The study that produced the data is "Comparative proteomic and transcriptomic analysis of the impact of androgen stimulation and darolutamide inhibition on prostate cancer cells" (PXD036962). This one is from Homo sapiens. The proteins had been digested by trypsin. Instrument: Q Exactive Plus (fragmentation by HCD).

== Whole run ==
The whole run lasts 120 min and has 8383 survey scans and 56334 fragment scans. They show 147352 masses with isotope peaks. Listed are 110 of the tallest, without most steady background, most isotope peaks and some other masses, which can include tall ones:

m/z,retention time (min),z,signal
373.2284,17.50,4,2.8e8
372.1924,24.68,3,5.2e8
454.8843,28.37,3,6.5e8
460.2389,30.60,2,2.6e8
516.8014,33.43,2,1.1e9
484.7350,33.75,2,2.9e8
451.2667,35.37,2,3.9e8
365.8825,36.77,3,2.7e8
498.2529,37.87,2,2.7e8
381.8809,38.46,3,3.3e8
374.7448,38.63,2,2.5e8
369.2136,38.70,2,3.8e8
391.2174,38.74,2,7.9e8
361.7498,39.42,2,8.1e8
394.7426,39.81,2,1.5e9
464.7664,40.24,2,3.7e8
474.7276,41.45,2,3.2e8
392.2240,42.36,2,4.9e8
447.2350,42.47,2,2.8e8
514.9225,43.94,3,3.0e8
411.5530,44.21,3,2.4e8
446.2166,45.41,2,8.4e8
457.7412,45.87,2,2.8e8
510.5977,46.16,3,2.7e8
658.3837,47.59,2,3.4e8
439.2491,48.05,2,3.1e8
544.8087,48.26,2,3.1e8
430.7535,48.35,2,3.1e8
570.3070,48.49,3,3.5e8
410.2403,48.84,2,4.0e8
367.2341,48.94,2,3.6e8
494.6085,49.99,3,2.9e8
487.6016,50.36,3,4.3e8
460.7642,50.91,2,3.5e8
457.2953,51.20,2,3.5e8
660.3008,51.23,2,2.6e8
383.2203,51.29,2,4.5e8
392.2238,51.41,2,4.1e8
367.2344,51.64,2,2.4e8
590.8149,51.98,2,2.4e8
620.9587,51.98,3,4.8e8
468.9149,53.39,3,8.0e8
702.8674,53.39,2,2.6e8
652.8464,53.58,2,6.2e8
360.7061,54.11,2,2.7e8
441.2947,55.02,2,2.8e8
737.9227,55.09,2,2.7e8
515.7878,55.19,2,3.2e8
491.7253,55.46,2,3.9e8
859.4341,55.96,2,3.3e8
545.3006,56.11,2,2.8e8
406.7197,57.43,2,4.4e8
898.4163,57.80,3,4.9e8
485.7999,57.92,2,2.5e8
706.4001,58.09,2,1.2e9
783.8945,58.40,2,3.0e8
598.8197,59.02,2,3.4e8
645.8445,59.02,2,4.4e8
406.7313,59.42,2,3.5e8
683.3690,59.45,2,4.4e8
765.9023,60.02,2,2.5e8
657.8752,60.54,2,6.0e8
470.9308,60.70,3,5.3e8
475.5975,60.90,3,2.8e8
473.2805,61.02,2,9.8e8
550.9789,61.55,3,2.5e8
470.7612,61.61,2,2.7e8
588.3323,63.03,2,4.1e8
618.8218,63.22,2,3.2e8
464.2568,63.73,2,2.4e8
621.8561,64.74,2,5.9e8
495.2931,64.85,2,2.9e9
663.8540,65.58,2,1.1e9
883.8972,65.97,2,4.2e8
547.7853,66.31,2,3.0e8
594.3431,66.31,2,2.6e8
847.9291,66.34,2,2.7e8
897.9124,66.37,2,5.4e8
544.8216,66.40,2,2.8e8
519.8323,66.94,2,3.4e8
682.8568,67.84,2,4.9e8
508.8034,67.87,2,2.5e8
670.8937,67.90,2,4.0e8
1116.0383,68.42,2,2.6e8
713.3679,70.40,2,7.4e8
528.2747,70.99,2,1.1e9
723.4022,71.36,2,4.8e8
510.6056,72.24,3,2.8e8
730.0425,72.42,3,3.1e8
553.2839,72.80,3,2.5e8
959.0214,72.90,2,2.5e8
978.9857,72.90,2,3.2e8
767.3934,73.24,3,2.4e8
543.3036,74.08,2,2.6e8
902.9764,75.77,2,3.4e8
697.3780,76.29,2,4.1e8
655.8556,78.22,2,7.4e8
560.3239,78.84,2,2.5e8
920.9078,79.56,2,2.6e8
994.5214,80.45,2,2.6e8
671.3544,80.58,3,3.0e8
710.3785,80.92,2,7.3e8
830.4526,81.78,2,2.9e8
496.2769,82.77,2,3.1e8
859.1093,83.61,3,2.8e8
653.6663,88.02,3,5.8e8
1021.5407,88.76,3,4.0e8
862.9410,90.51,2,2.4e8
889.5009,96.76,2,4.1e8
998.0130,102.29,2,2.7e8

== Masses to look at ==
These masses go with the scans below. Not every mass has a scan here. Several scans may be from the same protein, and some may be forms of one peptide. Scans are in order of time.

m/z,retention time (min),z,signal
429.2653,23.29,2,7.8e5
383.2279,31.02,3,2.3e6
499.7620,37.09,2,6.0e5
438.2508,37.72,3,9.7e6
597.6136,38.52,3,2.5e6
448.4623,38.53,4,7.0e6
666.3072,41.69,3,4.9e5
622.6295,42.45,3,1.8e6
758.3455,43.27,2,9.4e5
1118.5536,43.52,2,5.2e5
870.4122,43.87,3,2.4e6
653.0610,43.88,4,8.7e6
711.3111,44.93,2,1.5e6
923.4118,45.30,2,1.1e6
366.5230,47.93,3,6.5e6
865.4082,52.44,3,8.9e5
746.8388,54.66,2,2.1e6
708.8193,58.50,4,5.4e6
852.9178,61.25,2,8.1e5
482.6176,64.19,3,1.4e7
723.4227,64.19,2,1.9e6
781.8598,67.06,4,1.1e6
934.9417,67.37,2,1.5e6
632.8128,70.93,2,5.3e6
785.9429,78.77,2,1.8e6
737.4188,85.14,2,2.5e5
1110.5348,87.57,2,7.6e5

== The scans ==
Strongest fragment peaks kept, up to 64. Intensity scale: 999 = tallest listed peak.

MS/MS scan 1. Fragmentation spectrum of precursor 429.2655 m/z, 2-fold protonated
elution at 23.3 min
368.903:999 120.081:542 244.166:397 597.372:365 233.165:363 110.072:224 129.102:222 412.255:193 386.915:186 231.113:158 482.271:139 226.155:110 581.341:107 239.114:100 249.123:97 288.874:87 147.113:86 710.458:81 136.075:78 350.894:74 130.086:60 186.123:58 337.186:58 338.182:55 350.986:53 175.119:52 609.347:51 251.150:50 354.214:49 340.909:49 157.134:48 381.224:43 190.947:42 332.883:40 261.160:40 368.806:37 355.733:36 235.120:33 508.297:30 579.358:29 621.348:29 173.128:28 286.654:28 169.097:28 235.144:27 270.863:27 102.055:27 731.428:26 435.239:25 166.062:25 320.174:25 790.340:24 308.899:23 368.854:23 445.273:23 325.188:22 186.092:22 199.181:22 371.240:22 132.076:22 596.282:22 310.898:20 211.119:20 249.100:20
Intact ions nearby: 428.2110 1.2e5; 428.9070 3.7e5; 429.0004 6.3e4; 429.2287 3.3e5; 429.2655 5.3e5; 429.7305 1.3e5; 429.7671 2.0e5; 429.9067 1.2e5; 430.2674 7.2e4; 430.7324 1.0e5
Top candidate: FIGKPAPK 0.98
Protein: Iron-responsive element-binding protein 2 (IREB2, P48200)
Peak assignments: 147.113 -> y1 | 244.166 -> y2 | 412.255 -> y4 | 597.372 -> y6 | 710.458 -> y7 | 355.733 -> y7^2 | 261.160 -> b2 | 129.102 -> y1-H2O | 130.086 -> y1-NH3 | 226.155 -> y2-H2O | 233.165 -> a2 | 354.214 -> GKPA internal | 120.081 -> Imm-F

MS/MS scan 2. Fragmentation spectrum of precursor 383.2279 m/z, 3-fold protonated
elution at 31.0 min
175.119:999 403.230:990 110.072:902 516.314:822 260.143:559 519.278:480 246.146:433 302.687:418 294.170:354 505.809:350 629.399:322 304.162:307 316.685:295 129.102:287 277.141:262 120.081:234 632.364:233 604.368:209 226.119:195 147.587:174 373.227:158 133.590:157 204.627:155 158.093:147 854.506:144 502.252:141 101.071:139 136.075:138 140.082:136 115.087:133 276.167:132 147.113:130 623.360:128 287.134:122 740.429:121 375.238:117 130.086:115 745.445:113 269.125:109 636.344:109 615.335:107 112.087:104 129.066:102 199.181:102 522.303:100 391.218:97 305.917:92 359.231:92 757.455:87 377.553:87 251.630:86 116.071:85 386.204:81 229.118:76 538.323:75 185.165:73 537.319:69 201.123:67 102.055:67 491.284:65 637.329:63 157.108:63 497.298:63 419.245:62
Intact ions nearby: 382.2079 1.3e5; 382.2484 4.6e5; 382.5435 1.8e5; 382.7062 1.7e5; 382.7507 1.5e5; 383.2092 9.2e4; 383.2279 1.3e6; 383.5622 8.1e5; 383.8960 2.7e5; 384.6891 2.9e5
Top candidate: HRPQLLVER 0.99
Protein: Glutamine--tRNA ligase (QARS1, P47897)
Peak assignments: 175.119 -> y1 | 304.162 -> y2 | 403.230 -> y3 | 516.314 -> y4 | 629.399 -> y5 | 757.455 -> y6 | 854.506 -> y7 | 505.809 -> y8^2 | 294.170 -> b2 | 147.587 -> b2^2 | 391.218 -> b3 | 519.278 -> b4 | 260.143 -> b4^2 | 632.364 -> b5 | 316.685 -> b5^2 | 745.445 -> b6 | 373.227 -> b6^2 | 157.108 -> y1-H2O | 158.093 -> y1-NH3 | 287.134 -> y2-NH3 | 386.204 -> y3-NH3 | 740.429 -> y6-NH3 | 419.245 -> y7-NH3^2 | 497.298 -> y8-NH3^2 | 277.141 -> b2-NH3 | 502.252 -> b4-NH3 | 251.630 -> b4-NH3^2 | 615.335 -> b5-NH3 | 491.284 -> a4 | 604.368 -> a5 | 377.553 -> prec-NH3^3 | 201.123 -> VE-CO internal | 226.119 -> PQ internal | 229.118 -> VE internal | 101.071 -> Imm-Q | 102.055 -> Imm-E | 110.072 -> Imm-H | 112.087 -> Imm-R-NH3

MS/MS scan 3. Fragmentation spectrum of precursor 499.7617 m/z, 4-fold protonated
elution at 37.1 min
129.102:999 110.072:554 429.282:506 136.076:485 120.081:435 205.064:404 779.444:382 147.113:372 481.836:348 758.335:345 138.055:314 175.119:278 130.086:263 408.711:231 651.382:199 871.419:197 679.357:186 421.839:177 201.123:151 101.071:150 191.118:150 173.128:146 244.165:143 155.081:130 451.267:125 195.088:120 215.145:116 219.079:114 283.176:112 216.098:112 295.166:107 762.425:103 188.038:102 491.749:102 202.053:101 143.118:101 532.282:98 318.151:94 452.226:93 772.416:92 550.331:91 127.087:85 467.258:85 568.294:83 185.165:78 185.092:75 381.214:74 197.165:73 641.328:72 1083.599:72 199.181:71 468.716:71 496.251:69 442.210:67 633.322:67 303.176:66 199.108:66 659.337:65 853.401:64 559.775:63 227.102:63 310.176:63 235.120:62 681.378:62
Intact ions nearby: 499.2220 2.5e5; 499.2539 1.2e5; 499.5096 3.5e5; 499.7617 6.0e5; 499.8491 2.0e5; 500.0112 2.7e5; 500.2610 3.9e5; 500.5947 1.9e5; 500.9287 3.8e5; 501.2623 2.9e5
Top candidate: LSQTPTHM[Oxidation]PTILDDPGKK via the M+1 peak 0.90
Protein: Ubiquitin carboxyl-terminal hydrolase 36 (USP36, Q9P275)
Peak assignments: 147.113 -> y1 | 429.282 -> y4 | 215.145 -> y4^2 | 659.337 -> y6 | 772.416 -> y7 | 1083.599 -> y10 | 201.123 -> b2 | 129.102 -> y1-H2O | 130.086 -> y1-NH3 | 641.328 -> y6-H2O | 173.128 -> a2 | 283.176 -> PGK internal | 101.071 -> Imm-Q | 110.072 -> Imm-H

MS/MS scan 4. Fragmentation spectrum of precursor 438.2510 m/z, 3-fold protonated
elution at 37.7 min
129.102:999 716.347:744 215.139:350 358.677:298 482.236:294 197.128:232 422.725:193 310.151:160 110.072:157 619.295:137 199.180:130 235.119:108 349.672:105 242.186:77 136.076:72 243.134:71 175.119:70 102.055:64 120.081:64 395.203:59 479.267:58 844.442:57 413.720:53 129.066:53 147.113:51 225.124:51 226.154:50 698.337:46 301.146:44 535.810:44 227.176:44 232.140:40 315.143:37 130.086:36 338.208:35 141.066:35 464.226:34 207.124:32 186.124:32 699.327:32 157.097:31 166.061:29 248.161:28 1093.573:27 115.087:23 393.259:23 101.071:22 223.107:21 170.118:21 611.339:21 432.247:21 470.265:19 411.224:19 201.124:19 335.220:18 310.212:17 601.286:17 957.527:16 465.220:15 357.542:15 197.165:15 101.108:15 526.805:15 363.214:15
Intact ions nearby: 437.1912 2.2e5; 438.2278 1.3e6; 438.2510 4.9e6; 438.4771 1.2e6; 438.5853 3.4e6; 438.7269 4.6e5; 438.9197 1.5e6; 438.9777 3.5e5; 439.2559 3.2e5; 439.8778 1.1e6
Top candidate: ELLLKPHSYGR 0.99
Protein: SAM pointed domain-containing Ets transcription factor (SPDEF, O95238)
Peak assignments: 175.119 -> y1 | 232.140 -> y2 | 395.203 -> y3 | 482.236 -> y4 | 619.295 -> y5 | 310.151 -> y5^2 | 716.347 -> y6 | 358.677 -> y6^2 | 844.442 -> y7 | 422.725 -> y7^2 | 957.527 -> y8 | 479.267 -> y8^2 | 535.810 -> y9^2 | 357.542 -> y9^3 | 243.134 -> b2 | 464.226 -> y4-H2O | 601.286 -> y5-H2O | 301.146 -> y5-H2O^2 | 698.337 -> y6-H2O | 699.327 -> y6-NH3 | 349.672 -> y6-H2O^2 | 413.720 -> y7-H2O^2 | 470.265 -> y8-H2O^2 | 526.805 -> y9-H2O^2 | 225.124 -> b2-H2O | 338.208 -> b3-H2O | 102.055 -> a1 | 215.139 -> a2 | 432.247 -> prec-H2O^3 | 199.180 -> LL-CO internal | 207.124 -> PH-CO internal | 226.154 -> KP internal | 227.176 -> LL internal | 235.119 -> PH internal | 242.186 -> LK internal | 363.214 -> KPH internal | 101.108 -> Imm-K | 110.072 -> Imm-H | 136.076 -> Imm-Y

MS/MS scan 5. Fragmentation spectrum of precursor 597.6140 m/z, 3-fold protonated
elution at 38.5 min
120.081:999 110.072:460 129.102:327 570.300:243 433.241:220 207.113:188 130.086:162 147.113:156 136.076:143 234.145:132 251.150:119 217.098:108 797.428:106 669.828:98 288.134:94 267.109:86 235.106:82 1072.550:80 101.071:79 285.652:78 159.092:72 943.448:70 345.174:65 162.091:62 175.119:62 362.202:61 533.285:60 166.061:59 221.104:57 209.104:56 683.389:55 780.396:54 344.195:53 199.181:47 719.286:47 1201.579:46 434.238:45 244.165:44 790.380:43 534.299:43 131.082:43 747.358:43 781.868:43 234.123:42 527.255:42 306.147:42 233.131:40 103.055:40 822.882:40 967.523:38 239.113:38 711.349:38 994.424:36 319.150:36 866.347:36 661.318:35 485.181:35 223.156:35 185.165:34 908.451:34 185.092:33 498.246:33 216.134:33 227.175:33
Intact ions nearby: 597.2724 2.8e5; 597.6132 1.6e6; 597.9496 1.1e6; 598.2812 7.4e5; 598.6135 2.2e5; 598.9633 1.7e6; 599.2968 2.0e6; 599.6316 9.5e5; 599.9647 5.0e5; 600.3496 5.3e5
Top candidate: FSAM[Oxidation]HEFQNLHAQSK 0.99
Protein: Glycogen [starch] synthase, muscle (GYS1, P13807)
Peak assignments: 147.113 -> y1 | 234.145 -> y2 | 362.202 -> y3 | 433.241 -> y4 | 570.300 -> y5 | 285.652 -> y5^2 | 683.389 -> y6 | 797.428 -> y7 | 1072.550 -> y9 | 1201.579 -> y10 | 669.828 -> y11^2 | 235.106 -> b2 | 306.147 -> b3 | 719.286 -> b6 | 866.347 -> b7 | 994.424 -> b8 | 129.102 -> y1-H2O | 130.086 -> y1-NH3 | 216.134 -> y2-H2O | 344.195 -> y3-H2O | 345.174 -> y3-NH3 | 780.396 -> y7-NH3 | 908.451 -> y8-NH3 | 661.318 -> y11-NH3^2 | 217.098 -> b2-H2O | 288.134 -> b3-H2O | 207.113 -> a2 | 209.104 -> HA internal | 223.156 -> LH-CO internal | 239.113 -> HE-CO internal | 251.150 -> LH internal | 267.109 -> HE internal | 485.181 -> AM[Oxidation]HE internal | 101.071 -> Imm-Q | 110.072 -> Imm-H | 120.081 -> Imm-F

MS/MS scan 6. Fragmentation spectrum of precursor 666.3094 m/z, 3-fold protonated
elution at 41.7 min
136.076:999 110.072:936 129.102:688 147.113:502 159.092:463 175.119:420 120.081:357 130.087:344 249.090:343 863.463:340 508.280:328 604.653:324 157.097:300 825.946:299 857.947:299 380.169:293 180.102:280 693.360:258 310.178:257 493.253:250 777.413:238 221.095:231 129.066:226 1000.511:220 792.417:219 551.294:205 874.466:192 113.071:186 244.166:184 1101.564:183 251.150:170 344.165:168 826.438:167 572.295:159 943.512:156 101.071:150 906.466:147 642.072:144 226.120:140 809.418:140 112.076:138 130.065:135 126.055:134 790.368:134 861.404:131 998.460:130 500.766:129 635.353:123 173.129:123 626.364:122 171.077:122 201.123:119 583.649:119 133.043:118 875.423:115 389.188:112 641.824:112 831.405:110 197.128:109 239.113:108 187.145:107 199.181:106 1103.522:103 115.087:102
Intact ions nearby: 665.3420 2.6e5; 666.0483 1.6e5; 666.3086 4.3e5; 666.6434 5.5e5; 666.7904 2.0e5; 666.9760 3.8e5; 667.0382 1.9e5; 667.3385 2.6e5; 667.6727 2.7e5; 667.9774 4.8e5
Top candidate: M[Oxidation]TSGSWTETHAVNAPTYK 0.99
Protein: Receptor-type tyrosine-protein phosphatase kappa (PTPRK, Q15262)
Peak assignments: 147.113 -> y1 | 310.178 -> y2 | 508.280 -> y4 | 693.360 -> y6 | 792.417 -> y7 | 863.463 -> y8 | 1000.511 -> y9 | 500.766 -> y9^2 | 1101.564 -> y10 | 551.294 -> y10^2 | 831.405 -> y15^2 | 249.090 -> b2 | 129.102 -> y1-H2O | 130.087 -> y1-NH3 | 221.095 -> a2 | 239.113 -> TH internal | 110.072 -> Imm-H | 136.076 -> Imm-Y | 159.092 -> Imm-W

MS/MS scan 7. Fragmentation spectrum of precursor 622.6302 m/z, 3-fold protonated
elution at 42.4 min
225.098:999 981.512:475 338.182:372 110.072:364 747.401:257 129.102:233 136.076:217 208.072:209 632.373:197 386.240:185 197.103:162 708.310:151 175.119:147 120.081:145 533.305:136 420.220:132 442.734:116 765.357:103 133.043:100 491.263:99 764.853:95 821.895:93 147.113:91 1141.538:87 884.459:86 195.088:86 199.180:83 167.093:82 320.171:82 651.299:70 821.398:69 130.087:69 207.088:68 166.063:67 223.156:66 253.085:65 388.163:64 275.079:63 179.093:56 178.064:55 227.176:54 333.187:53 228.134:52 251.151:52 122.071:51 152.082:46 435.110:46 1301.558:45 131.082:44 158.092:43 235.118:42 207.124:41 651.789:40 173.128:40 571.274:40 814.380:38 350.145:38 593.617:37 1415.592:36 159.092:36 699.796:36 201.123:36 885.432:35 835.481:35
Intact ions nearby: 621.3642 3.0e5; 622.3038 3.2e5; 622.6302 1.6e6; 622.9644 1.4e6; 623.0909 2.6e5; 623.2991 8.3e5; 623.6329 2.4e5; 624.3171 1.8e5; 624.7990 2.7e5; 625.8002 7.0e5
Top candidate: SHLLNC[Carbamidomethyl]C[Carbamidomethyl]PHDVLSGTR 0.99
Protein: Putative RNA-binding protein Luc7-like 2 (LUC7L2, Q9Y383)
Peak assignments: 175.119 -> y1 | 333.187 -> y3 | 420.220 -> y4 | 533.305 -> y5 | 632.373 -> y6 | 747.401 -> y7 | 884.459 -> y8 | 442.734 -> y8^2 | 981.512 -> y9 | 491.263 -> y9^2 | 1141.538 -> y10 | 571.274 -> y10^2 | 1301.558 -> y11 | 651.299 -> y11^2 | 708.310 -> y12^2 | 764.853 -> y13^2 | 821.398 -> y14^2 | 593.617 -> y15^3 | 225.098 -> b2 | 338.182 -> b3 | 158.092 -> y1-NH3 | 699.796 -> y12-NH3^2 | 207.088 -> b2-H2O | 320.171 -> b3-H2O | 197.103 -> a2 | 173.128 -> LS-CO internal | 199.180 -> LL-CO internal | 201.123 -> LS internal | 207.124 -> PH-CO internal | 223.156 -> HL-CO internal | 227.176 -> LL internal | 228.134 -> LN internal | 235.118 -> PH internal | 251.151 -> HL internal | 275.079 -> NC[Carbamidomethyl] internal | 350.145 -> PHD internal | 388.163 -> LNC[Carbamidomethyl] internal | 435.110 -> NC[Carbamidomethyl]C[Carbamidomethyl] internal | 110.072 -> Imm-H | 133.043 -> Imm-C(cam) | 765.357 -> y13^2 13C | 821.895 -> y14^2 13C

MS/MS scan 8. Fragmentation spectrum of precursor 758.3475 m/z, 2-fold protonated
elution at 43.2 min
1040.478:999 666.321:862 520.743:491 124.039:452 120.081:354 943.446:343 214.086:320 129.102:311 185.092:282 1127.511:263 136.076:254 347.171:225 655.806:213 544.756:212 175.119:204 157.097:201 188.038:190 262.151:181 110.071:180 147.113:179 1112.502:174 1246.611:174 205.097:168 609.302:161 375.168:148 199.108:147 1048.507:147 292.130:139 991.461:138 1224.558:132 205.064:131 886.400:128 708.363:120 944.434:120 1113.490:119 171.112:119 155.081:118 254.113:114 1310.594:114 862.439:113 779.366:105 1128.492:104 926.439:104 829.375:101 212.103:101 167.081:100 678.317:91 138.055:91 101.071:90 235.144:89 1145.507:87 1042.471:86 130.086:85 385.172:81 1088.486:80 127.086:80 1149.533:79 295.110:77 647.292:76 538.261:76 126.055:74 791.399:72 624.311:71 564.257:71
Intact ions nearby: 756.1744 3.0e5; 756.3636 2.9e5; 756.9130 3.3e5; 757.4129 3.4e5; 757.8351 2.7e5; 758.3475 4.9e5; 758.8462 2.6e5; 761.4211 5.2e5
Top candidate: FGSPSPGGYPGSYSR 0.99
Protein: M-phase-specific PLK1-interacting protein (MPLKIP, Q8TAP9)
Peak assignments: 175.119 -> y1 | 262.151 -> y2 | 666.321 -> y6 | 829.375 -> y7 | 886.400 -> y8 | 1040.478 -> y10 | 520.743 -> y10^2 | 1127.511 -> y11 | 564.257 -> y11^2 | 1224.558 -> y12 | 205.097 -> b2 | 292.130 -> b3 | 647.292 -> y13-H2O^2 | 212.103 -> PGG internal | 375.168 -> PGGY internal | 120.081 -> Imm-F | 136.076 -> Imm-Y

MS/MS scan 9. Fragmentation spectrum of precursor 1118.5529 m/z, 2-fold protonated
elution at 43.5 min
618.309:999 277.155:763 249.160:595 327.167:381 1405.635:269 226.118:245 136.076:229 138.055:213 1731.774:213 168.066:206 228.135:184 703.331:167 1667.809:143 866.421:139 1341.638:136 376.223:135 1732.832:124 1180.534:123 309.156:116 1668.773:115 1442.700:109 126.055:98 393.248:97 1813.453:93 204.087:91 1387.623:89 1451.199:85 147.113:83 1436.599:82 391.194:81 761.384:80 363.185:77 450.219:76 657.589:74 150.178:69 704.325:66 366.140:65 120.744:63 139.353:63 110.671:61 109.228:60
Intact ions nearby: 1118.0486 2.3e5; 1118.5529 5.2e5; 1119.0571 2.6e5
Top candidate: IYVQPQTPQSQM[Oxidation]SLPASSEK via the M+1 peak 0.90
Protein: BRCA2-interacting transcriptional repressor EMSY (EMSY, Q7Z589)
Peak assignments: 147.113 -> y1 | 363.185 -> y3 | 450.219 -> y4 | 618.309 -> y6 | 1180.534 -> y11 | 1405.635 -> y13 | 703.331 -> y13^2 | 866.421 -> y16^2 | 277.155 -> b2 | 376.223 -> b3 | 249.160 -> a2 | 226.118 -> QP internal | 228.135 -> VQ internal | 309.156 -> PQT-H2O internal | 327.167 -> PQT internal | 391.194 -> YVQ internal | 136.076 -> Imm-Y

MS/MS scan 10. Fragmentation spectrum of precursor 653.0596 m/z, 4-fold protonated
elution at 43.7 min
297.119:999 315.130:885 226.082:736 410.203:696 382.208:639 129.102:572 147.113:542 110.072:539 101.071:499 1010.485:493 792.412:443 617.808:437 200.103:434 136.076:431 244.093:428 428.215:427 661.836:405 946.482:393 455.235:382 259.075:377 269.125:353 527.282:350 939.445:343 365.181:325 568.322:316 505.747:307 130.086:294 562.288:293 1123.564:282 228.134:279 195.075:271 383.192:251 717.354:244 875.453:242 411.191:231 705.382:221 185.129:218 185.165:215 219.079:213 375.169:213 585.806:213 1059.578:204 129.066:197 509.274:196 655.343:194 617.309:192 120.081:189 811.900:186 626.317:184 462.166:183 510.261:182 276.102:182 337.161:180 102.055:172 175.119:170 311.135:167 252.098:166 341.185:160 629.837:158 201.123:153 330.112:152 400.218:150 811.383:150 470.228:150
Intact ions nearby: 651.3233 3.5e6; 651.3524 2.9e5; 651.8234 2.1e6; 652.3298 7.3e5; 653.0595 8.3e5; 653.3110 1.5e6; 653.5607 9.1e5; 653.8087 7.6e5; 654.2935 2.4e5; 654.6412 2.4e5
Top candidate: ENALVQM[Oxidation]ADGNQAQLAM[Oxidation]SHLNGHK 0.99
Protein: Polypyrimidine tract-binding protein 1 (PTBP1, P26599)
Peak assignments: 147.113 -> y1 | 455.235 -> y4 | 568.322 -> y5 | 705.382 -> y6 | 792.412 -> y7 | 939.445 -> y8 | 470.228 -> y8^2 | 1010.485 -> y9 | 505.747 -> y9^2 | 1123.564 -> y10 | 562.288 -> y10^2 | 626.317 -> y11^2 | 661.836 -> y12^2 | 244.093 -> b2 | 315.130 -> b3 | 428.215 -> b4 | 527.282 -> b5 | 655.343 -> b6 | 129.102 -> y1-H2O | 130.086 -> y1-NH3 | 875.453 -> y8-CH4SO | 946.482 -> y9-CH4SO | 1059.578 -> y10-CH4SO | 617.309 -> y11-H2O^2 | 617.808 -> y11-NH3^2 | 629.837 -> y12-CH4SO^2 | 717.354 -> y13-NH3^2 | 226.082 -> b2-H2O | 297.119 -> b3-H2O | 410.203 -> b4-H2O | 411.191 -> b4-NH3 | 509.274 -> b5-H2O | 510.261 -> b5-NH3 | 102.055 -> a1 | 400.218 -> a4 | 185.129 -> AL internal | 200.103 -> QA internal | 219.079 -> M[Oxidation]A internal | 228.134 -> VQ internal | 276.102 -> QM[Oxidation] internal | 375.169 -> VQM[Oxidation] internal | 462.166 -> QM[Oxidation]AD internal | 101.071 -> Imm-Q | 110.072 -> Imm-H

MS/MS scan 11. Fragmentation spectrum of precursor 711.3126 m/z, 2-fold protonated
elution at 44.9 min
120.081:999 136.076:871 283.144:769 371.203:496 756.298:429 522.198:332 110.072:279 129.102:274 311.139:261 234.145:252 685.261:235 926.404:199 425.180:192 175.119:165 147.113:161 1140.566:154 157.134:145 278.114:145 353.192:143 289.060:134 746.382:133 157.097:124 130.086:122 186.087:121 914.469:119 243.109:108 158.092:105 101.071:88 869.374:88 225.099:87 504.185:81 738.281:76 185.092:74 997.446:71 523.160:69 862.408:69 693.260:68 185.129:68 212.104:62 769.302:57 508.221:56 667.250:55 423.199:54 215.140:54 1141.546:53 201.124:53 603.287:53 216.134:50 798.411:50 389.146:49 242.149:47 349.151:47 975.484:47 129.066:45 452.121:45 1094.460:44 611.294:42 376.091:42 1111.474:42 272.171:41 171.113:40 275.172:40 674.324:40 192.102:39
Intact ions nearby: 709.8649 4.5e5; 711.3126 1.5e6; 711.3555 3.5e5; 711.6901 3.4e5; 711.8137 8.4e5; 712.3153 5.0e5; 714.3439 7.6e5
Top candidate: FYNAGLAYC[Trioxidation]HSK 0.90
Protein: Retinol dehydrogenase 11 (RDH11, Q8TC12)
Peak assignments: 147.113 -> y1 | 234.145 -> y2 | 371.203 -> y3 | 522.198 -> y4 | 685.261 -> y5 | 756.298 -> y6 | 869.374 -> y7 | 926.404 -> y8 | 997.446 -> y9 | 1111.474 -> y10 | 311.139 -> b2 | 425.180 -> b3 | 129.102 -> y1-H2O | 130.086 -> y1-NH3 | 216.134 -> y2-H2O | 353.192 -> y3-H2O | 504.185 -> y4-H2O | 667.250 -> y5-H2O | 738.281 -> y6-H2O | 1094.460 -> y10-NH3 | 283.144 -> a2 | 101.071 -> AG-CO internal | 129.066 -> AG internal | 157.134 -> LA-CO internal | 158.092 -> NA-CO internal | 171.113 -> GL internal | 185.129 -> LA internal | 186.087 -> NA internal | 225.099 -> HS internal | 242.149 -> AGL internal | 243.109 -> NAG internal | 278.114 -> YN internal | 289.060 -> C[Trioxidation]H internal | 349.151 -> YNA internal | 376.091 -> C[Trioxidation]HS internal | 452.121 -> YC[Trioxidation]H internal | 523.160 -> AYC[Trioxidation]H internal | 110.072 -> Imm-H | 120.081 -> Imm-F | 136.076 -> Imm-Y

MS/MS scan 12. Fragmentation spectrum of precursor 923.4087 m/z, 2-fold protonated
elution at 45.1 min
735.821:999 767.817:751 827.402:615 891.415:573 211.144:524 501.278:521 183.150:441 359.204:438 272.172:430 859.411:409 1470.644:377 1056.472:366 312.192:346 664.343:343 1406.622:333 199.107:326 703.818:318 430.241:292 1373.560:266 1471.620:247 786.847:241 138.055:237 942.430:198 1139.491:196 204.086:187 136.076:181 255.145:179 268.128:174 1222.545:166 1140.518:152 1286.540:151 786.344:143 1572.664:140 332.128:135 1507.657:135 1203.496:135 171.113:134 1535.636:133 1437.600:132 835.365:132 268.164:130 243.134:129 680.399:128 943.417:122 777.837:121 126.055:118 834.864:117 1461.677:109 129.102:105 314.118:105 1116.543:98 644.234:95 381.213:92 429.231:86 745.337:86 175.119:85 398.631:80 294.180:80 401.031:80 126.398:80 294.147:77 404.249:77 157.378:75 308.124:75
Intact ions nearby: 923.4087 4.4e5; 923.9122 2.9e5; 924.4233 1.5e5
Top candidate: LPTPSM[Oxidation]M[Oxidation]NDYYAASPR 0.99
Protein: Zinc finger protein 638 (ZNF638, Q14966)
Peak assignments: 175.119 -> y1 | 272.172 -> y2 | 359.204 -> y3 | 430.241 -> y4 | 501.278 -> y5 | 664.343 -> y6 | 827.402 -> y7 | 942.430 -> y8 | 1056.472 -> y9 | 767.817 -> y13^2 | 211.144 -> b2 | 312.192 -> b3 | 255.145 -> y2-NH3 | 1286.540 -> y11-CH4SO | 735.821 -> y13-CH4SO^2 | 294.180 -> b3-H2O | 183.150 -> a2 | 891.415 -> prec-CH4SO^2 | 171.113 -> PT-CO internal | 199.107 -> PT internal | 314.118 -> PSM[Oxidation]-H2O internal | 332.128 -> PSM[Oxidation] internal | 136.076 -> Imm-Y

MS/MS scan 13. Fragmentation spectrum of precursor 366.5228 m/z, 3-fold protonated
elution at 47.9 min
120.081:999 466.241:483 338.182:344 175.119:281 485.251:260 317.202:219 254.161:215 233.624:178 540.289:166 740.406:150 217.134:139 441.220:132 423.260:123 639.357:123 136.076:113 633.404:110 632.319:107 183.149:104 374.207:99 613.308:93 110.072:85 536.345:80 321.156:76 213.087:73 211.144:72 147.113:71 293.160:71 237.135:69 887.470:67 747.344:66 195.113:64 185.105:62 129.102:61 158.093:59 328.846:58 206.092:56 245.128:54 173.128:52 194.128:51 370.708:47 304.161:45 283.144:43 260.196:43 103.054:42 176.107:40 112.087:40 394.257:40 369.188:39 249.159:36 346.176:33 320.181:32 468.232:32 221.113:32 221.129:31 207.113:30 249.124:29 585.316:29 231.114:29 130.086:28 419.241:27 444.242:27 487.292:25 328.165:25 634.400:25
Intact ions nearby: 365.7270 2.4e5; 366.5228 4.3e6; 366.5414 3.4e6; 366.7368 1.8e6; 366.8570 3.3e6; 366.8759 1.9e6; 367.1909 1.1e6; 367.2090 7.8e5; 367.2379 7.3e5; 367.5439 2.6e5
Top candidate: PRPDFFYR 0.99
Protein: Phospholipid phosphatase 5 (PLPP5, Q8NEB5) (or a close relative)
Peak assignments: 175.119 -> y1 | 338.182 -> y2 | 485.251 -> y3 | 632.319 -> y4 | 747.344 -> y5 | 254.161 -> b2 | 466.241 -> b4 | 233.624 -> b4^2 | 613.308 -> b5 | 158.093 -> y1-NH3 | 321.156 -> y2-NH3 | 237.135 -> b2-NH3 | 585.316 -> a5 | 213.087 -> PD internal | 369.188 -> RPD internal | 112.087 -> Imm-R-NH3 | 120.081 -> Imm-F | 136.076 -> Imm-Y

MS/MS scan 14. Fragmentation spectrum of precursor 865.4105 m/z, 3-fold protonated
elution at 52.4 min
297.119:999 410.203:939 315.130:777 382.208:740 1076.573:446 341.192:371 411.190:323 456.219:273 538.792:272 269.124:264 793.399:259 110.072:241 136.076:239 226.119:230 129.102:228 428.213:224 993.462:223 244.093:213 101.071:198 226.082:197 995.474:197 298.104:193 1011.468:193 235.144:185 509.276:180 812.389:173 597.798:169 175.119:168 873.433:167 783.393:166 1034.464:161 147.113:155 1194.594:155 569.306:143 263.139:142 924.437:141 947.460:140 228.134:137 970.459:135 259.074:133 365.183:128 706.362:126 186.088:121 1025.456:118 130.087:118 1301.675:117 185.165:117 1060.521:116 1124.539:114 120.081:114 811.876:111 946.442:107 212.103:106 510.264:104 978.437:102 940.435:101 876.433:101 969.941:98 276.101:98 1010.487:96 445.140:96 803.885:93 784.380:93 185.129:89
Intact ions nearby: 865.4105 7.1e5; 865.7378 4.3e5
Relative to scan 10, the neutral mass is about 15.00 Da lighter. The peaks in common include scan 10's b2, b3, b4 and y1. Moved by the same mass: scan 10's y8 to 924.437, y9 to 995.474.
Top candidate: ENALVQM[Oxidation]ADGNQAQLAMSHLN[Deamidated]GHK 0.55; or ENALVQMADGNQAQLAM[Oxidation]SHLN[Deamidated]GHK 0.40
Positional isomers that this scan does not fully resolve.
Protein: Polypyrimidine tract-binding protein 1 (PTBP1, P26599)
Peak assignments (best match): 147.113 -> y1 | 341.192 -> y3 | 456.219 -> y4 | 569.306 -> y5 | 706.362 -> y6 | 793.399 -> y7 | 924.437 -> y8 | 995.474 -> y9 | 803.885 -> y15^2 | 1034.464 -> y19^2 | 784.380 -> y22^3 | 244.093 -> b2 | 315.130 -> b3 | 428.213 -> b4 | 129.102 -> y1-H2O | 130.087 -> y1-NH3 | 978.437 -> y9-NH3 | 1025.456 -> y19-H2O^2 | 226.082 -> b2-H2O | 297.119 -> b3-H2O | 298.104 -> b3-NH3 | 410.203 -> b4-H2O | 411.190 -> b4-NH3 | 509.276 -> b5-H2O | 185.129 -> AL internal | 186.088 -> NA internal | 228.134 -> VQ internal | 276.101 -> QM[Oxidation] internal | 101.071 -> Imm-Q | 110.072 -> Imm-H

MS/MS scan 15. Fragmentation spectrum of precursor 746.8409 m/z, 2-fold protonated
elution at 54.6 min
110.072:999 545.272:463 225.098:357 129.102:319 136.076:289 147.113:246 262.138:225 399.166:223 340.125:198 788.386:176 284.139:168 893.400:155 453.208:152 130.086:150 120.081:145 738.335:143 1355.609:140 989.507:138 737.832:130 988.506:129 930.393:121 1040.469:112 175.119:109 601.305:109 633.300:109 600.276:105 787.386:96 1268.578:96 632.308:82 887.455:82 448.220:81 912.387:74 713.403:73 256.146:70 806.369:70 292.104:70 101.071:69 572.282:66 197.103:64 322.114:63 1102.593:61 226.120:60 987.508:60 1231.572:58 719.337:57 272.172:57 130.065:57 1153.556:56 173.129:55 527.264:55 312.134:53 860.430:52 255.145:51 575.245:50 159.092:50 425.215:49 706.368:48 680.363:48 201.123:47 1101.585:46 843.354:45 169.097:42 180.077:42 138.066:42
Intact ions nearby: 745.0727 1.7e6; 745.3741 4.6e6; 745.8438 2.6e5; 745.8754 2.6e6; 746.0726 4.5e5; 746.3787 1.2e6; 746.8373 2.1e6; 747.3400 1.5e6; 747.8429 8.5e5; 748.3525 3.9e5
Top candidate: HSDLFSSSSPWDK 0.99
Protein: WASH complex subunit 2A (WASHC2A, Q641Q2) (or a close relative)
Peak assignments: 147.113 -> y1 | 262.138 -> y2 | 448.220 -> y3 | 545.272 -> y4 | 632.308 -> y5 | 719.337 -> y6 | 806.369 -> y7 | 893.400 -> y8 | 1040.469 -> y9 | 1153.556 -> y10 | 1268.578 -> y11 | 1355.609 -> y12 | 225.098 -> b2 | 340.125 -> b3 | 453.208 -> b4 | 600.276 -> b5 | 129.102 -> y1-H2O | 130.086 -> y1-NH3 | 527.264 -> y4-H2O | 322.114 -> b3-H2O | 930.393 -> b9-H2O | 197.103 -> a2 | 312.134 -> a3 | 425.215 -> a4 | 572.282 -> a5 | 737.832 -> prec-H2O^2 | 256.146 -> PW-CO internal | 284.139 -> PW internal | 399.166 -> PWD internal | 110.072 -> Imm-H | 120.081 -> Imm-F | 159.092 -> Imm-W | 738.335 -> prec-H2O^2 13C

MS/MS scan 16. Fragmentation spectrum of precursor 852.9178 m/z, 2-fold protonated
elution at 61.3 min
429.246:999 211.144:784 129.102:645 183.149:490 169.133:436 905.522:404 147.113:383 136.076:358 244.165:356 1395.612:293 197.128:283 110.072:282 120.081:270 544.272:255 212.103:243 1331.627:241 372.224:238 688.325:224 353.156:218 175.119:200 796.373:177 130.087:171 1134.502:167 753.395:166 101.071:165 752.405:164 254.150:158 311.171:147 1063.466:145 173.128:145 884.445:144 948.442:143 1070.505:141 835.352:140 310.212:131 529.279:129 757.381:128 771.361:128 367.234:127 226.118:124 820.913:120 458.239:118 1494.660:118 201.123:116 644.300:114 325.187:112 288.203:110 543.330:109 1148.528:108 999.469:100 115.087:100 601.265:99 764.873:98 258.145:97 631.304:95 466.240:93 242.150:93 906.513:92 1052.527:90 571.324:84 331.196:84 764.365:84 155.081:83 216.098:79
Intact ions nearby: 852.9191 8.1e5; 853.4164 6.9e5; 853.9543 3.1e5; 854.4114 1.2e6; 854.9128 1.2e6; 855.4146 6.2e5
Top candidate: LPVGGFADLM[Oxidation]GSN[Deamidated]GPQK 0.99
Protein: E3 ubiquitin-protein ligase Itchy homolog (ITCH, Q96J02)
Peak assignments: 147.113 -> y1 | 372.224 -> y3 | 429.246 -> y4 | 544.272 -> y5 | 631.304 -> y6 | 688.325 -> y7 | 835.352 -> y8 | 948.442 -> y9 | 1063.466 -> y10 | 1134.502 -> y11 | 1395.612 -> y14 | 796.373 -> y16^2 | 211.144 -> b2 | 310.212 -> b3 | 367.234 -> b4 | 571.324 -> b6 | 757.381 -> b8 | 129.102 -> y1-H2O | 130.087 -> y1-NH3 | 258.145 -> y2-NH3 | 771.361 -> y8-CH4SO | 884.445 -> y9-CH4SO | 999.469 -> y10-CH4SO | 1070.505 -> y11-CH4SO | 1331.627 -> y14-CH4SO | 183.149 -> a2 | 543.330 -> a6 | 820.913 -> prec-CH4SO^2 | 155.081 -> GP internal | 169.133 -> PV-CO internal | 197.128 -> PV internal | 226.118 -> PQ internal | 254.150 -> PVG internal | 311.171 -> PVGG internal | 458.239 -> PVGGF internal | 529.279 -> PVGGFA internal | 101.071 -> Imm-Q | 120.081 -> Imm-F

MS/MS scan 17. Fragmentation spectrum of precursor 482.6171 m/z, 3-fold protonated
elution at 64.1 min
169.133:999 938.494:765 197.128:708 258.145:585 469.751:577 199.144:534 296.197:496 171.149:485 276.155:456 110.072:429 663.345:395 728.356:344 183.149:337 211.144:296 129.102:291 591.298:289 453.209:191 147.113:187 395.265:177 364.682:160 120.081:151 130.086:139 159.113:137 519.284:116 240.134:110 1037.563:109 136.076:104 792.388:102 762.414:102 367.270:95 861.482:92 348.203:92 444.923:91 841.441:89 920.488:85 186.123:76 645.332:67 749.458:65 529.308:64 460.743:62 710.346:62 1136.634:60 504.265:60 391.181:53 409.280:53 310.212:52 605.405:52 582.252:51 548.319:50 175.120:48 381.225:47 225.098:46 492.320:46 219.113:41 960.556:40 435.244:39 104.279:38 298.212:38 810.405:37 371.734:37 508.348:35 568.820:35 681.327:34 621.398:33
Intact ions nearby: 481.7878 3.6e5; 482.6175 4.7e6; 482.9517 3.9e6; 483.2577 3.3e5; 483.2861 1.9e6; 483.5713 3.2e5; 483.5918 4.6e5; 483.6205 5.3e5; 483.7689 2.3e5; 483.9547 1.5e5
Top candidate: LPVVVPLHSLDEK 0.99
Protein: ATP-dependent clpX-like chaperone, mitochondrial (CLPX, O76031)
Peak assignments: 147.113 -> y1 | 276.155 -> y2 | 391.181 -> y3 | 504.265 -> y4 | 591.298 -> y5 | 728.356 -> y6 | 364.682 -> y6^2 | 841.441 -> y7 | 938.494 -> y8 | 469.751 -> y8^2 | 1037.563 -> y9 | 519.284 -> y9^2 | 1136.634 -> y10 | 568.820 -> y10^2 | 444.923 -> y12^3 | 211.144 -> b2 | 310.212 -> b3 | 409.280 -> b4 | 508.348 -> b5 | 605.405 -> b6 | 129.102 -> y1-H2O | 130.086 -> y1-NH3 | 258.145 -> y2-H2O | 710.346 -> y6-H2O | 920.488 -> y8-H2O | 460.743 -> y8-H2O^2 | 183.149 -> a2 | 169.133 -> PV-CO internal | 171.149 -> VV-CO internal | 197.128 -> PV internal | 199.144 -> VV internal | 225.098 -> HS internal | 296.197 -> PVV internal | 298.212 -> VVV internal | 348.203 -> PLH internal | 395.265 -> PVVV internal | 453.209 -> HSLD internal | 492.320 -> PVVVP internal | 548.319 -> PLHSL internal | 663.345 -> PLHSLD internal | 110.072 -> Imm-H

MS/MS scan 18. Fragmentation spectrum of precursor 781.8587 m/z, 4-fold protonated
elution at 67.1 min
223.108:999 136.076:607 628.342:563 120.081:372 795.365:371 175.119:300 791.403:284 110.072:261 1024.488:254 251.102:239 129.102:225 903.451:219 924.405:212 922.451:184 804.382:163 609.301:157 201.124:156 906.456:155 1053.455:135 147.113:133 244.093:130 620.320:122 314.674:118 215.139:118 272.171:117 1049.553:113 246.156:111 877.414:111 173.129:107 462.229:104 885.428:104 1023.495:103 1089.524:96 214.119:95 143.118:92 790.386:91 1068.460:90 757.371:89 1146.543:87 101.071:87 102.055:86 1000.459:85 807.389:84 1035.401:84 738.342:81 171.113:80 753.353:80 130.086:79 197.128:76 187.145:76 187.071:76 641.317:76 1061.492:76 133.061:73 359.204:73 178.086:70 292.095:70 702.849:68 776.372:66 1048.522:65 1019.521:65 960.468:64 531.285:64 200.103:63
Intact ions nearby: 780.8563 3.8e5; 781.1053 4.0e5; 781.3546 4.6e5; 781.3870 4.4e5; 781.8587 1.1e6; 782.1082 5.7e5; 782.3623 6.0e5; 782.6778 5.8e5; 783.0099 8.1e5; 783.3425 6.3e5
Top candidate: SYADQSTLHAEDPLSITFM[Oxidation]DQHNFSPR via the M+1 peak 0.90
Protein: Receptor-type tyrosine-protein phosphatase kappa (PTPRK, Q15262)
Peak assignments: 175.119 -> y1 | 272.171 -> y2 | 359.204 -> y3 | 620.320 -> y5 | 757.371 -> y6 | 885.428 -> y7 | 1000.459 -> y8 | 753.353 -> y19^3 | 251.102 -> b2 | 223.108 -> a2 | 101.071 -> Imm-Q | 102.055 -> Imm-E | 110.072 -> Imm-H | 120.081 -> Imm-F | 136.076 -> Imm-Y

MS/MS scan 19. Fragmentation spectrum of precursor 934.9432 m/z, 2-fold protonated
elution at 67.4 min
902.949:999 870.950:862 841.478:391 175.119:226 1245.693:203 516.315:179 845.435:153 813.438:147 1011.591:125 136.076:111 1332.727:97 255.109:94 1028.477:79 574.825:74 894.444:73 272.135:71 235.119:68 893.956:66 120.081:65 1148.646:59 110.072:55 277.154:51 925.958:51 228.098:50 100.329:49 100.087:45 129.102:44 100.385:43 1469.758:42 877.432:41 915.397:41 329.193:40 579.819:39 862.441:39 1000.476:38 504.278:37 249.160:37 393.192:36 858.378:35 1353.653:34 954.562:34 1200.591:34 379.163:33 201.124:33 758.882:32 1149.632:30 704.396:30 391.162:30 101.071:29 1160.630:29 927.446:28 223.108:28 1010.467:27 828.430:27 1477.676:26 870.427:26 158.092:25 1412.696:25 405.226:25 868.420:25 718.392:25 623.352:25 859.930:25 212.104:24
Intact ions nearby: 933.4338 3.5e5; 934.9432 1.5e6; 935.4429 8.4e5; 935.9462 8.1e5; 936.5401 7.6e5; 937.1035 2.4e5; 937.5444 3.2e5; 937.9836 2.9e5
Top candidate: DRPM[Oxidation]EESLLLFEAM[Oxidation]R 0.90
Protein: Glutamine--tRNA ligase (QARS1, P47897)
Peak assignments: 175.119 -> y1 | 393.192 -> y3 | 877.432 -> y14^2 | 272.135 -> b2 | 1200.591 -> b10 | 158.092 -> y1-NH3 | 329.193 -> y3-CH4SO | 718.392 -> y6-CH4SO | 1160.630 -> y10-CH4SO | 845.435 -> y14-CH4SO^2 | 868.420 -> y14-H2O^2 | 255.109 -> b2-NH3 | 1412.696 -> b12-CH4SO | 902.949 -> prec-CH4SO^2 | 120.081 -> Imm-F

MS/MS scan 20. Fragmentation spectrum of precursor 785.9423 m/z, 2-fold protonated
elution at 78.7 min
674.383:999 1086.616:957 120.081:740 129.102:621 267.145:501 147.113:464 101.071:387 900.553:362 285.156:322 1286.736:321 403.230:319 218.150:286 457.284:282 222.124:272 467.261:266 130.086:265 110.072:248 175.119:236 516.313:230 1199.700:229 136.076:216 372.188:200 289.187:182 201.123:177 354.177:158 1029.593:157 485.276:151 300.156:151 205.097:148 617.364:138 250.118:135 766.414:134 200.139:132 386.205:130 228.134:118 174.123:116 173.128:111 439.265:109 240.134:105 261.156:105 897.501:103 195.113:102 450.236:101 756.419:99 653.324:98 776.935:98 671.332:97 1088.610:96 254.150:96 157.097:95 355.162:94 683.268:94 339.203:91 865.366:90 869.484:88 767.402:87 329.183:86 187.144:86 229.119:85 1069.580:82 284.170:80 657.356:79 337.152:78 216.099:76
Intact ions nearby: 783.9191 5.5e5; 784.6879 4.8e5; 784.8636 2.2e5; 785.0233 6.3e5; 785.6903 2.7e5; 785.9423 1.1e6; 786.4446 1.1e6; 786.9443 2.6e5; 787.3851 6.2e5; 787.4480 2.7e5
Top candidate: [Formyl]-KQSLGELIGTLNAAK 0.90
Protein: Triosephosphate isomerase (TPI1, P60174)
Peak assignments: 147.113 -> y1 | 218.150 -> y2 | 289.187 -> y3 | 403.230 -> y4 | 516.313 -> y5 | 617.364 -> y6 | 674.383 -> y7 | 900.553 -> y9 | 1029.593 -> y10 | 1086.616 -> y11 | 1199.700 -> y12 | 1286.736 -> y13 | 157.097 -> b1 | 285.156 -> b2 | 372.188 -> b3 | 485.276 -> b4 | 671.332 -> b6 | 897.501 -> b8 | 130.086 -> y1-NH3 | 200.139 -> y2-H2O | 201.123 -> y2-NH3 | 386.205 -> y4-NH3 | 657.356 -> y7-NH3 | 329.183 -> y7-NH3^2 | 1069.580 -> y11-NH3 | 267.145 -> b2-H2O | 354.177 -> b3-H2O | 355.162 -> b3-NH3 | 467.261 -> b4-H2O | 653.324 -> b6-H2O | 766.414 -> b7-H2O | 129.102 -> a1 | 776.935 -> prec-H2O^2 | 216.099 -> QS internal | 228.134 -> LN internal | 300.156 -> LGE internal | 101.071 -> Imm-Q

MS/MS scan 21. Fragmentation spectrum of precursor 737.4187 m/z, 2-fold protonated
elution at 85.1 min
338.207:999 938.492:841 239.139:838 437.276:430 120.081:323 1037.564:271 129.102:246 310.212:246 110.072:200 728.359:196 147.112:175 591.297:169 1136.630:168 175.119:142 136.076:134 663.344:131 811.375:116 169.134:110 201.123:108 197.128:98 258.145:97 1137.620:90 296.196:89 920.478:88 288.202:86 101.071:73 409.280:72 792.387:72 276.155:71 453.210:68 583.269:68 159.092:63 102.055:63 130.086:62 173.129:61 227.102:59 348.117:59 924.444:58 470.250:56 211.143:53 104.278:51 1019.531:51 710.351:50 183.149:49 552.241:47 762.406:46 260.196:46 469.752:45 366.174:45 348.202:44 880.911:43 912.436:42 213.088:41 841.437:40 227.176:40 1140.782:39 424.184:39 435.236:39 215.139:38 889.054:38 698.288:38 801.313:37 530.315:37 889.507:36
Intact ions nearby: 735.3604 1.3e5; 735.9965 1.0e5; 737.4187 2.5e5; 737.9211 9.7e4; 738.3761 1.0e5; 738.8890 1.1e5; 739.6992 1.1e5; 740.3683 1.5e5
Against scan 17, the neutral mass is about 27.99 Da heavier. The peaks in common include that scan's y2, y5, y6, y7, y8, y8^2, y9 and y10. Shifted by that mass: that scan's b2 to 239.139, b3 to 338.207, b4 to 437.276.
Top candidate: [Formyl]-LPVVVPLHSLDEK 0.90
Protein: ATP-dependent clpX-like chaperone, mitochondrial (CLPX, O76031)
Peak assignments: 147.112 -> y1 | 276.155 -> y2 | 591.297 -> y5 | 728.359 -> y6 | 841.437 -> y7 | 938.492 -> y8 | 469.752 -> y8^2 | 1037.564 -> y9 | 1136.630 -> y10 | 239.139 -> b2 | 338.207 -> b3 | 437.276 -> b4 | 129.102 -> y1-H2O | 130.086 -> y1-NH3 | 258.145 -> y2-H2O | 710.351 -> y6-H2O | 920.478 -> y8-H2O | 211.143 -> a2 | 310.212 -> a3 | 409.280 -> a4 | 169.134 -> PV-CO internal | 173.129 -> SL-CO internal | 197.128 -> PV internal | 201.123 -> SL internal | 296.196 -> PVV internal | 348.202 -> PLH internal | 435.236 -> PLHS internal | 453.210 -> HSLD internal | 663.344 -> PLHSLD internal | 102.055 -> Imm-E | 110.072 -> Imm-H

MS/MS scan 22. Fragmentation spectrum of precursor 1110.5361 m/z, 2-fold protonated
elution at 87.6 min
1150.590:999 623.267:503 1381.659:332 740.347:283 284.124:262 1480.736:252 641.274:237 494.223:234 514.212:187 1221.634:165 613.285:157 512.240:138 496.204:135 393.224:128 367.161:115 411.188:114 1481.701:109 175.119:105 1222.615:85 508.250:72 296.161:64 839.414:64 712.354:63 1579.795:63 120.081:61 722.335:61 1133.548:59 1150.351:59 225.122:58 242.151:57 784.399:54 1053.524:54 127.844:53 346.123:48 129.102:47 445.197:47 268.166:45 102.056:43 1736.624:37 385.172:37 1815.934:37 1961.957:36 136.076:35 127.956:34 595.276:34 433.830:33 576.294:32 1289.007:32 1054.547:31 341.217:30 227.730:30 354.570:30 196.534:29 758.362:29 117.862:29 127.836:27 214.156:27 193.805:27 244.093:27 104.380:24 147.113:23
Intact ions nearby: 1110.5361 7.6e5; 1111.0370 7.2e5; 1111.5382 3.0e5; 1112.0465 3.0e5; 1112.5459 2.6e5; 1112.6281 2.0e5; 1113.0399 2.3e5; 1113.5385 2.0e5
Top candidate: [Formyl]-VPADTEVVC[Carbamidomethyl]APPTAYIDFAR 0.90
Protein: Triosephosphate isomerase (TPI1, P60174)
Peak assignments: 175.119 -> y1 | 393.224 -> y3 | 508.250 -> y4 | 784.399 -> y6 | 1150.590 -> y10 | 1221.634 -> y11 | 1381.659 -> y12 | 1480.736 -> y13 | 1579.795 -> y14 | 225.122 -> b2 | 296.161 -> b3 | 411.188 -> b4 | 512.240 -> b5 | 641.274 -> b6 | 740.347 -> b7 | 839.414 -> b8 | 494.223 -> b5-H2O | 623.267 -> b6-H2O | 722.335 -> b7-H2O | 268.166 -> a3 | 613.285 -> a6 | 712.354 -> a7 | 284.124 -> PAD internal | 346.123 -> DTE internal | 385.172 -> PADT internal | 514.212 -> PADTE internal | 102.056 -> Imm-E | 120.081 -> Imm-F | 136.076 -> Imm-Y

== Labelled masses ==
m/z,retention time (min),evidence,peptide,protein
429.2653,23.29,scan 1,FIGKPAPK,IREB2
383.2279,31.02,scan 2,HRPQLLVER,QARS1
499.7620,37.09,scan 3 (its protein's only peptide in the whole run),LSQTPTHM[Oxidation]PTILDDPGKK via the M+1 peak,USP36 (rests on one peptide)
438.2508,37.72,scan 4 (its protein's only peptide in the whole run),ELLLKPHSYGR,SPDEF (rests on one peptide)
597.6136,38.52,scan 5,FSAM[Oxidation]HEFQNLHAQSK,GYS1
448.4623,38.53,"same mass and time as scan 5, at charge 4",FSAM[Oxidation]HEFQNLHAQSK,GYS1
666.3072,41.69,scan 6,M[Oxidation]TSGSWTETHAVNAPTYK,PTPRK
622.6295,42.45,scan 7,SHLLNC[Carbamidomethyl]C[Carbamidomethyl]PHDVLSGTR,LUC7L2
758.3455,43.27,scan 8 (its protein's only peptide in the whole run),FGSPSPGGYPGSYSR,MPLKIP (rests on one peptide)
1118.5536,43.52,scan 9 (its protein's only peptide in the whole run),IYVQPQTPQSQM[Oxidation]SLPASSEK via the M+1 peak,EMSY (rests on one peptide)
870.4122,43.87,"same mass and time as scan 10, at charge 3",ENALVQM[Oxidation]ADGNQAQLAM[Oxidation]SHLNGHK,PTBP1
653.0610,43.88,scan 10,ENALVQM[Oxidation]ADGNQAQLAM[Oxidation]SHLNGHK,PTBP1
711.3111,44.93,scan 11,FYNAGLAYC[Trioxidation]HSK,RDH11
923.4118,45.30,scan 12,LPTPSM[Oxidation]M[Oxidation]NDYYAASPR,ZNF638
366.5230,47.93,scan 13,PRPDFFYR,PLPP5 (or a close relative)
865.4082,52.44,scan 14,ENALVQM[Oxidation]ADGNQAQLAMSHLN[Deamidated]GHK (site uncertain),PTBP1
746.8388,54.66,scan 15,HSDLFSSSSPWDK,WASHC2A (or a close relative)
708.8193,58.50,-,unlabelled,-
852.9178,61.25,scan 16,LPVGGFADLM[Oxidation]GSN[Deamidated]GPQK,ITCH
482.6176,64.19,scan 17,LPVVVPLHSLDEK,CLPX
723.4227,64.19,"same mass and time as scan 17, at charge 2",LPVVVPLHSLDEK,CLPX
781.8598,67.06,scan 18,SYADQSTLHAEDPLSITFM[Oxidation]DQHNFSPR via the M+1 peak,PTPRK
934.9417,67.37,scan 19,DRPM[Oxidation]EESLLLFEAM[Oxidation]R,QARS1
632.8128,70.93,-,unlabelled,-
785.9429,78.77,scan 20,[Formyl]-KQSLGELIGTLNAAK,TPI1
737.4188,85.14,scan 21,[Formyl]-LPVVVPLHSLDEK,CLPX
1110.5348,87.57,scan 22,[Formyl]-VPADTEVVC[Carbamidomethyl]APPTAYIDFAR,TPI1

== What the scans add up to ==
- Scans 2 and 19: 2 peptides of Glutamine--tRNA ligase (QARS1, P47897). These scans cover residues 133-141 and 377-391 of its 775 residues.
- Scans 6 and 18: 2 peptides of Receptor-type tyrosine-protein phosphatase kappa (PTPRK, Q15262). These scans cover residues 332-349 and 804-830 of its 1439 residues.
- Scans 20 and 22: 2 peptides of Triosephosphate isomerase (TPI1, P60174). These scans cover residues 19-53 of its 249 residues.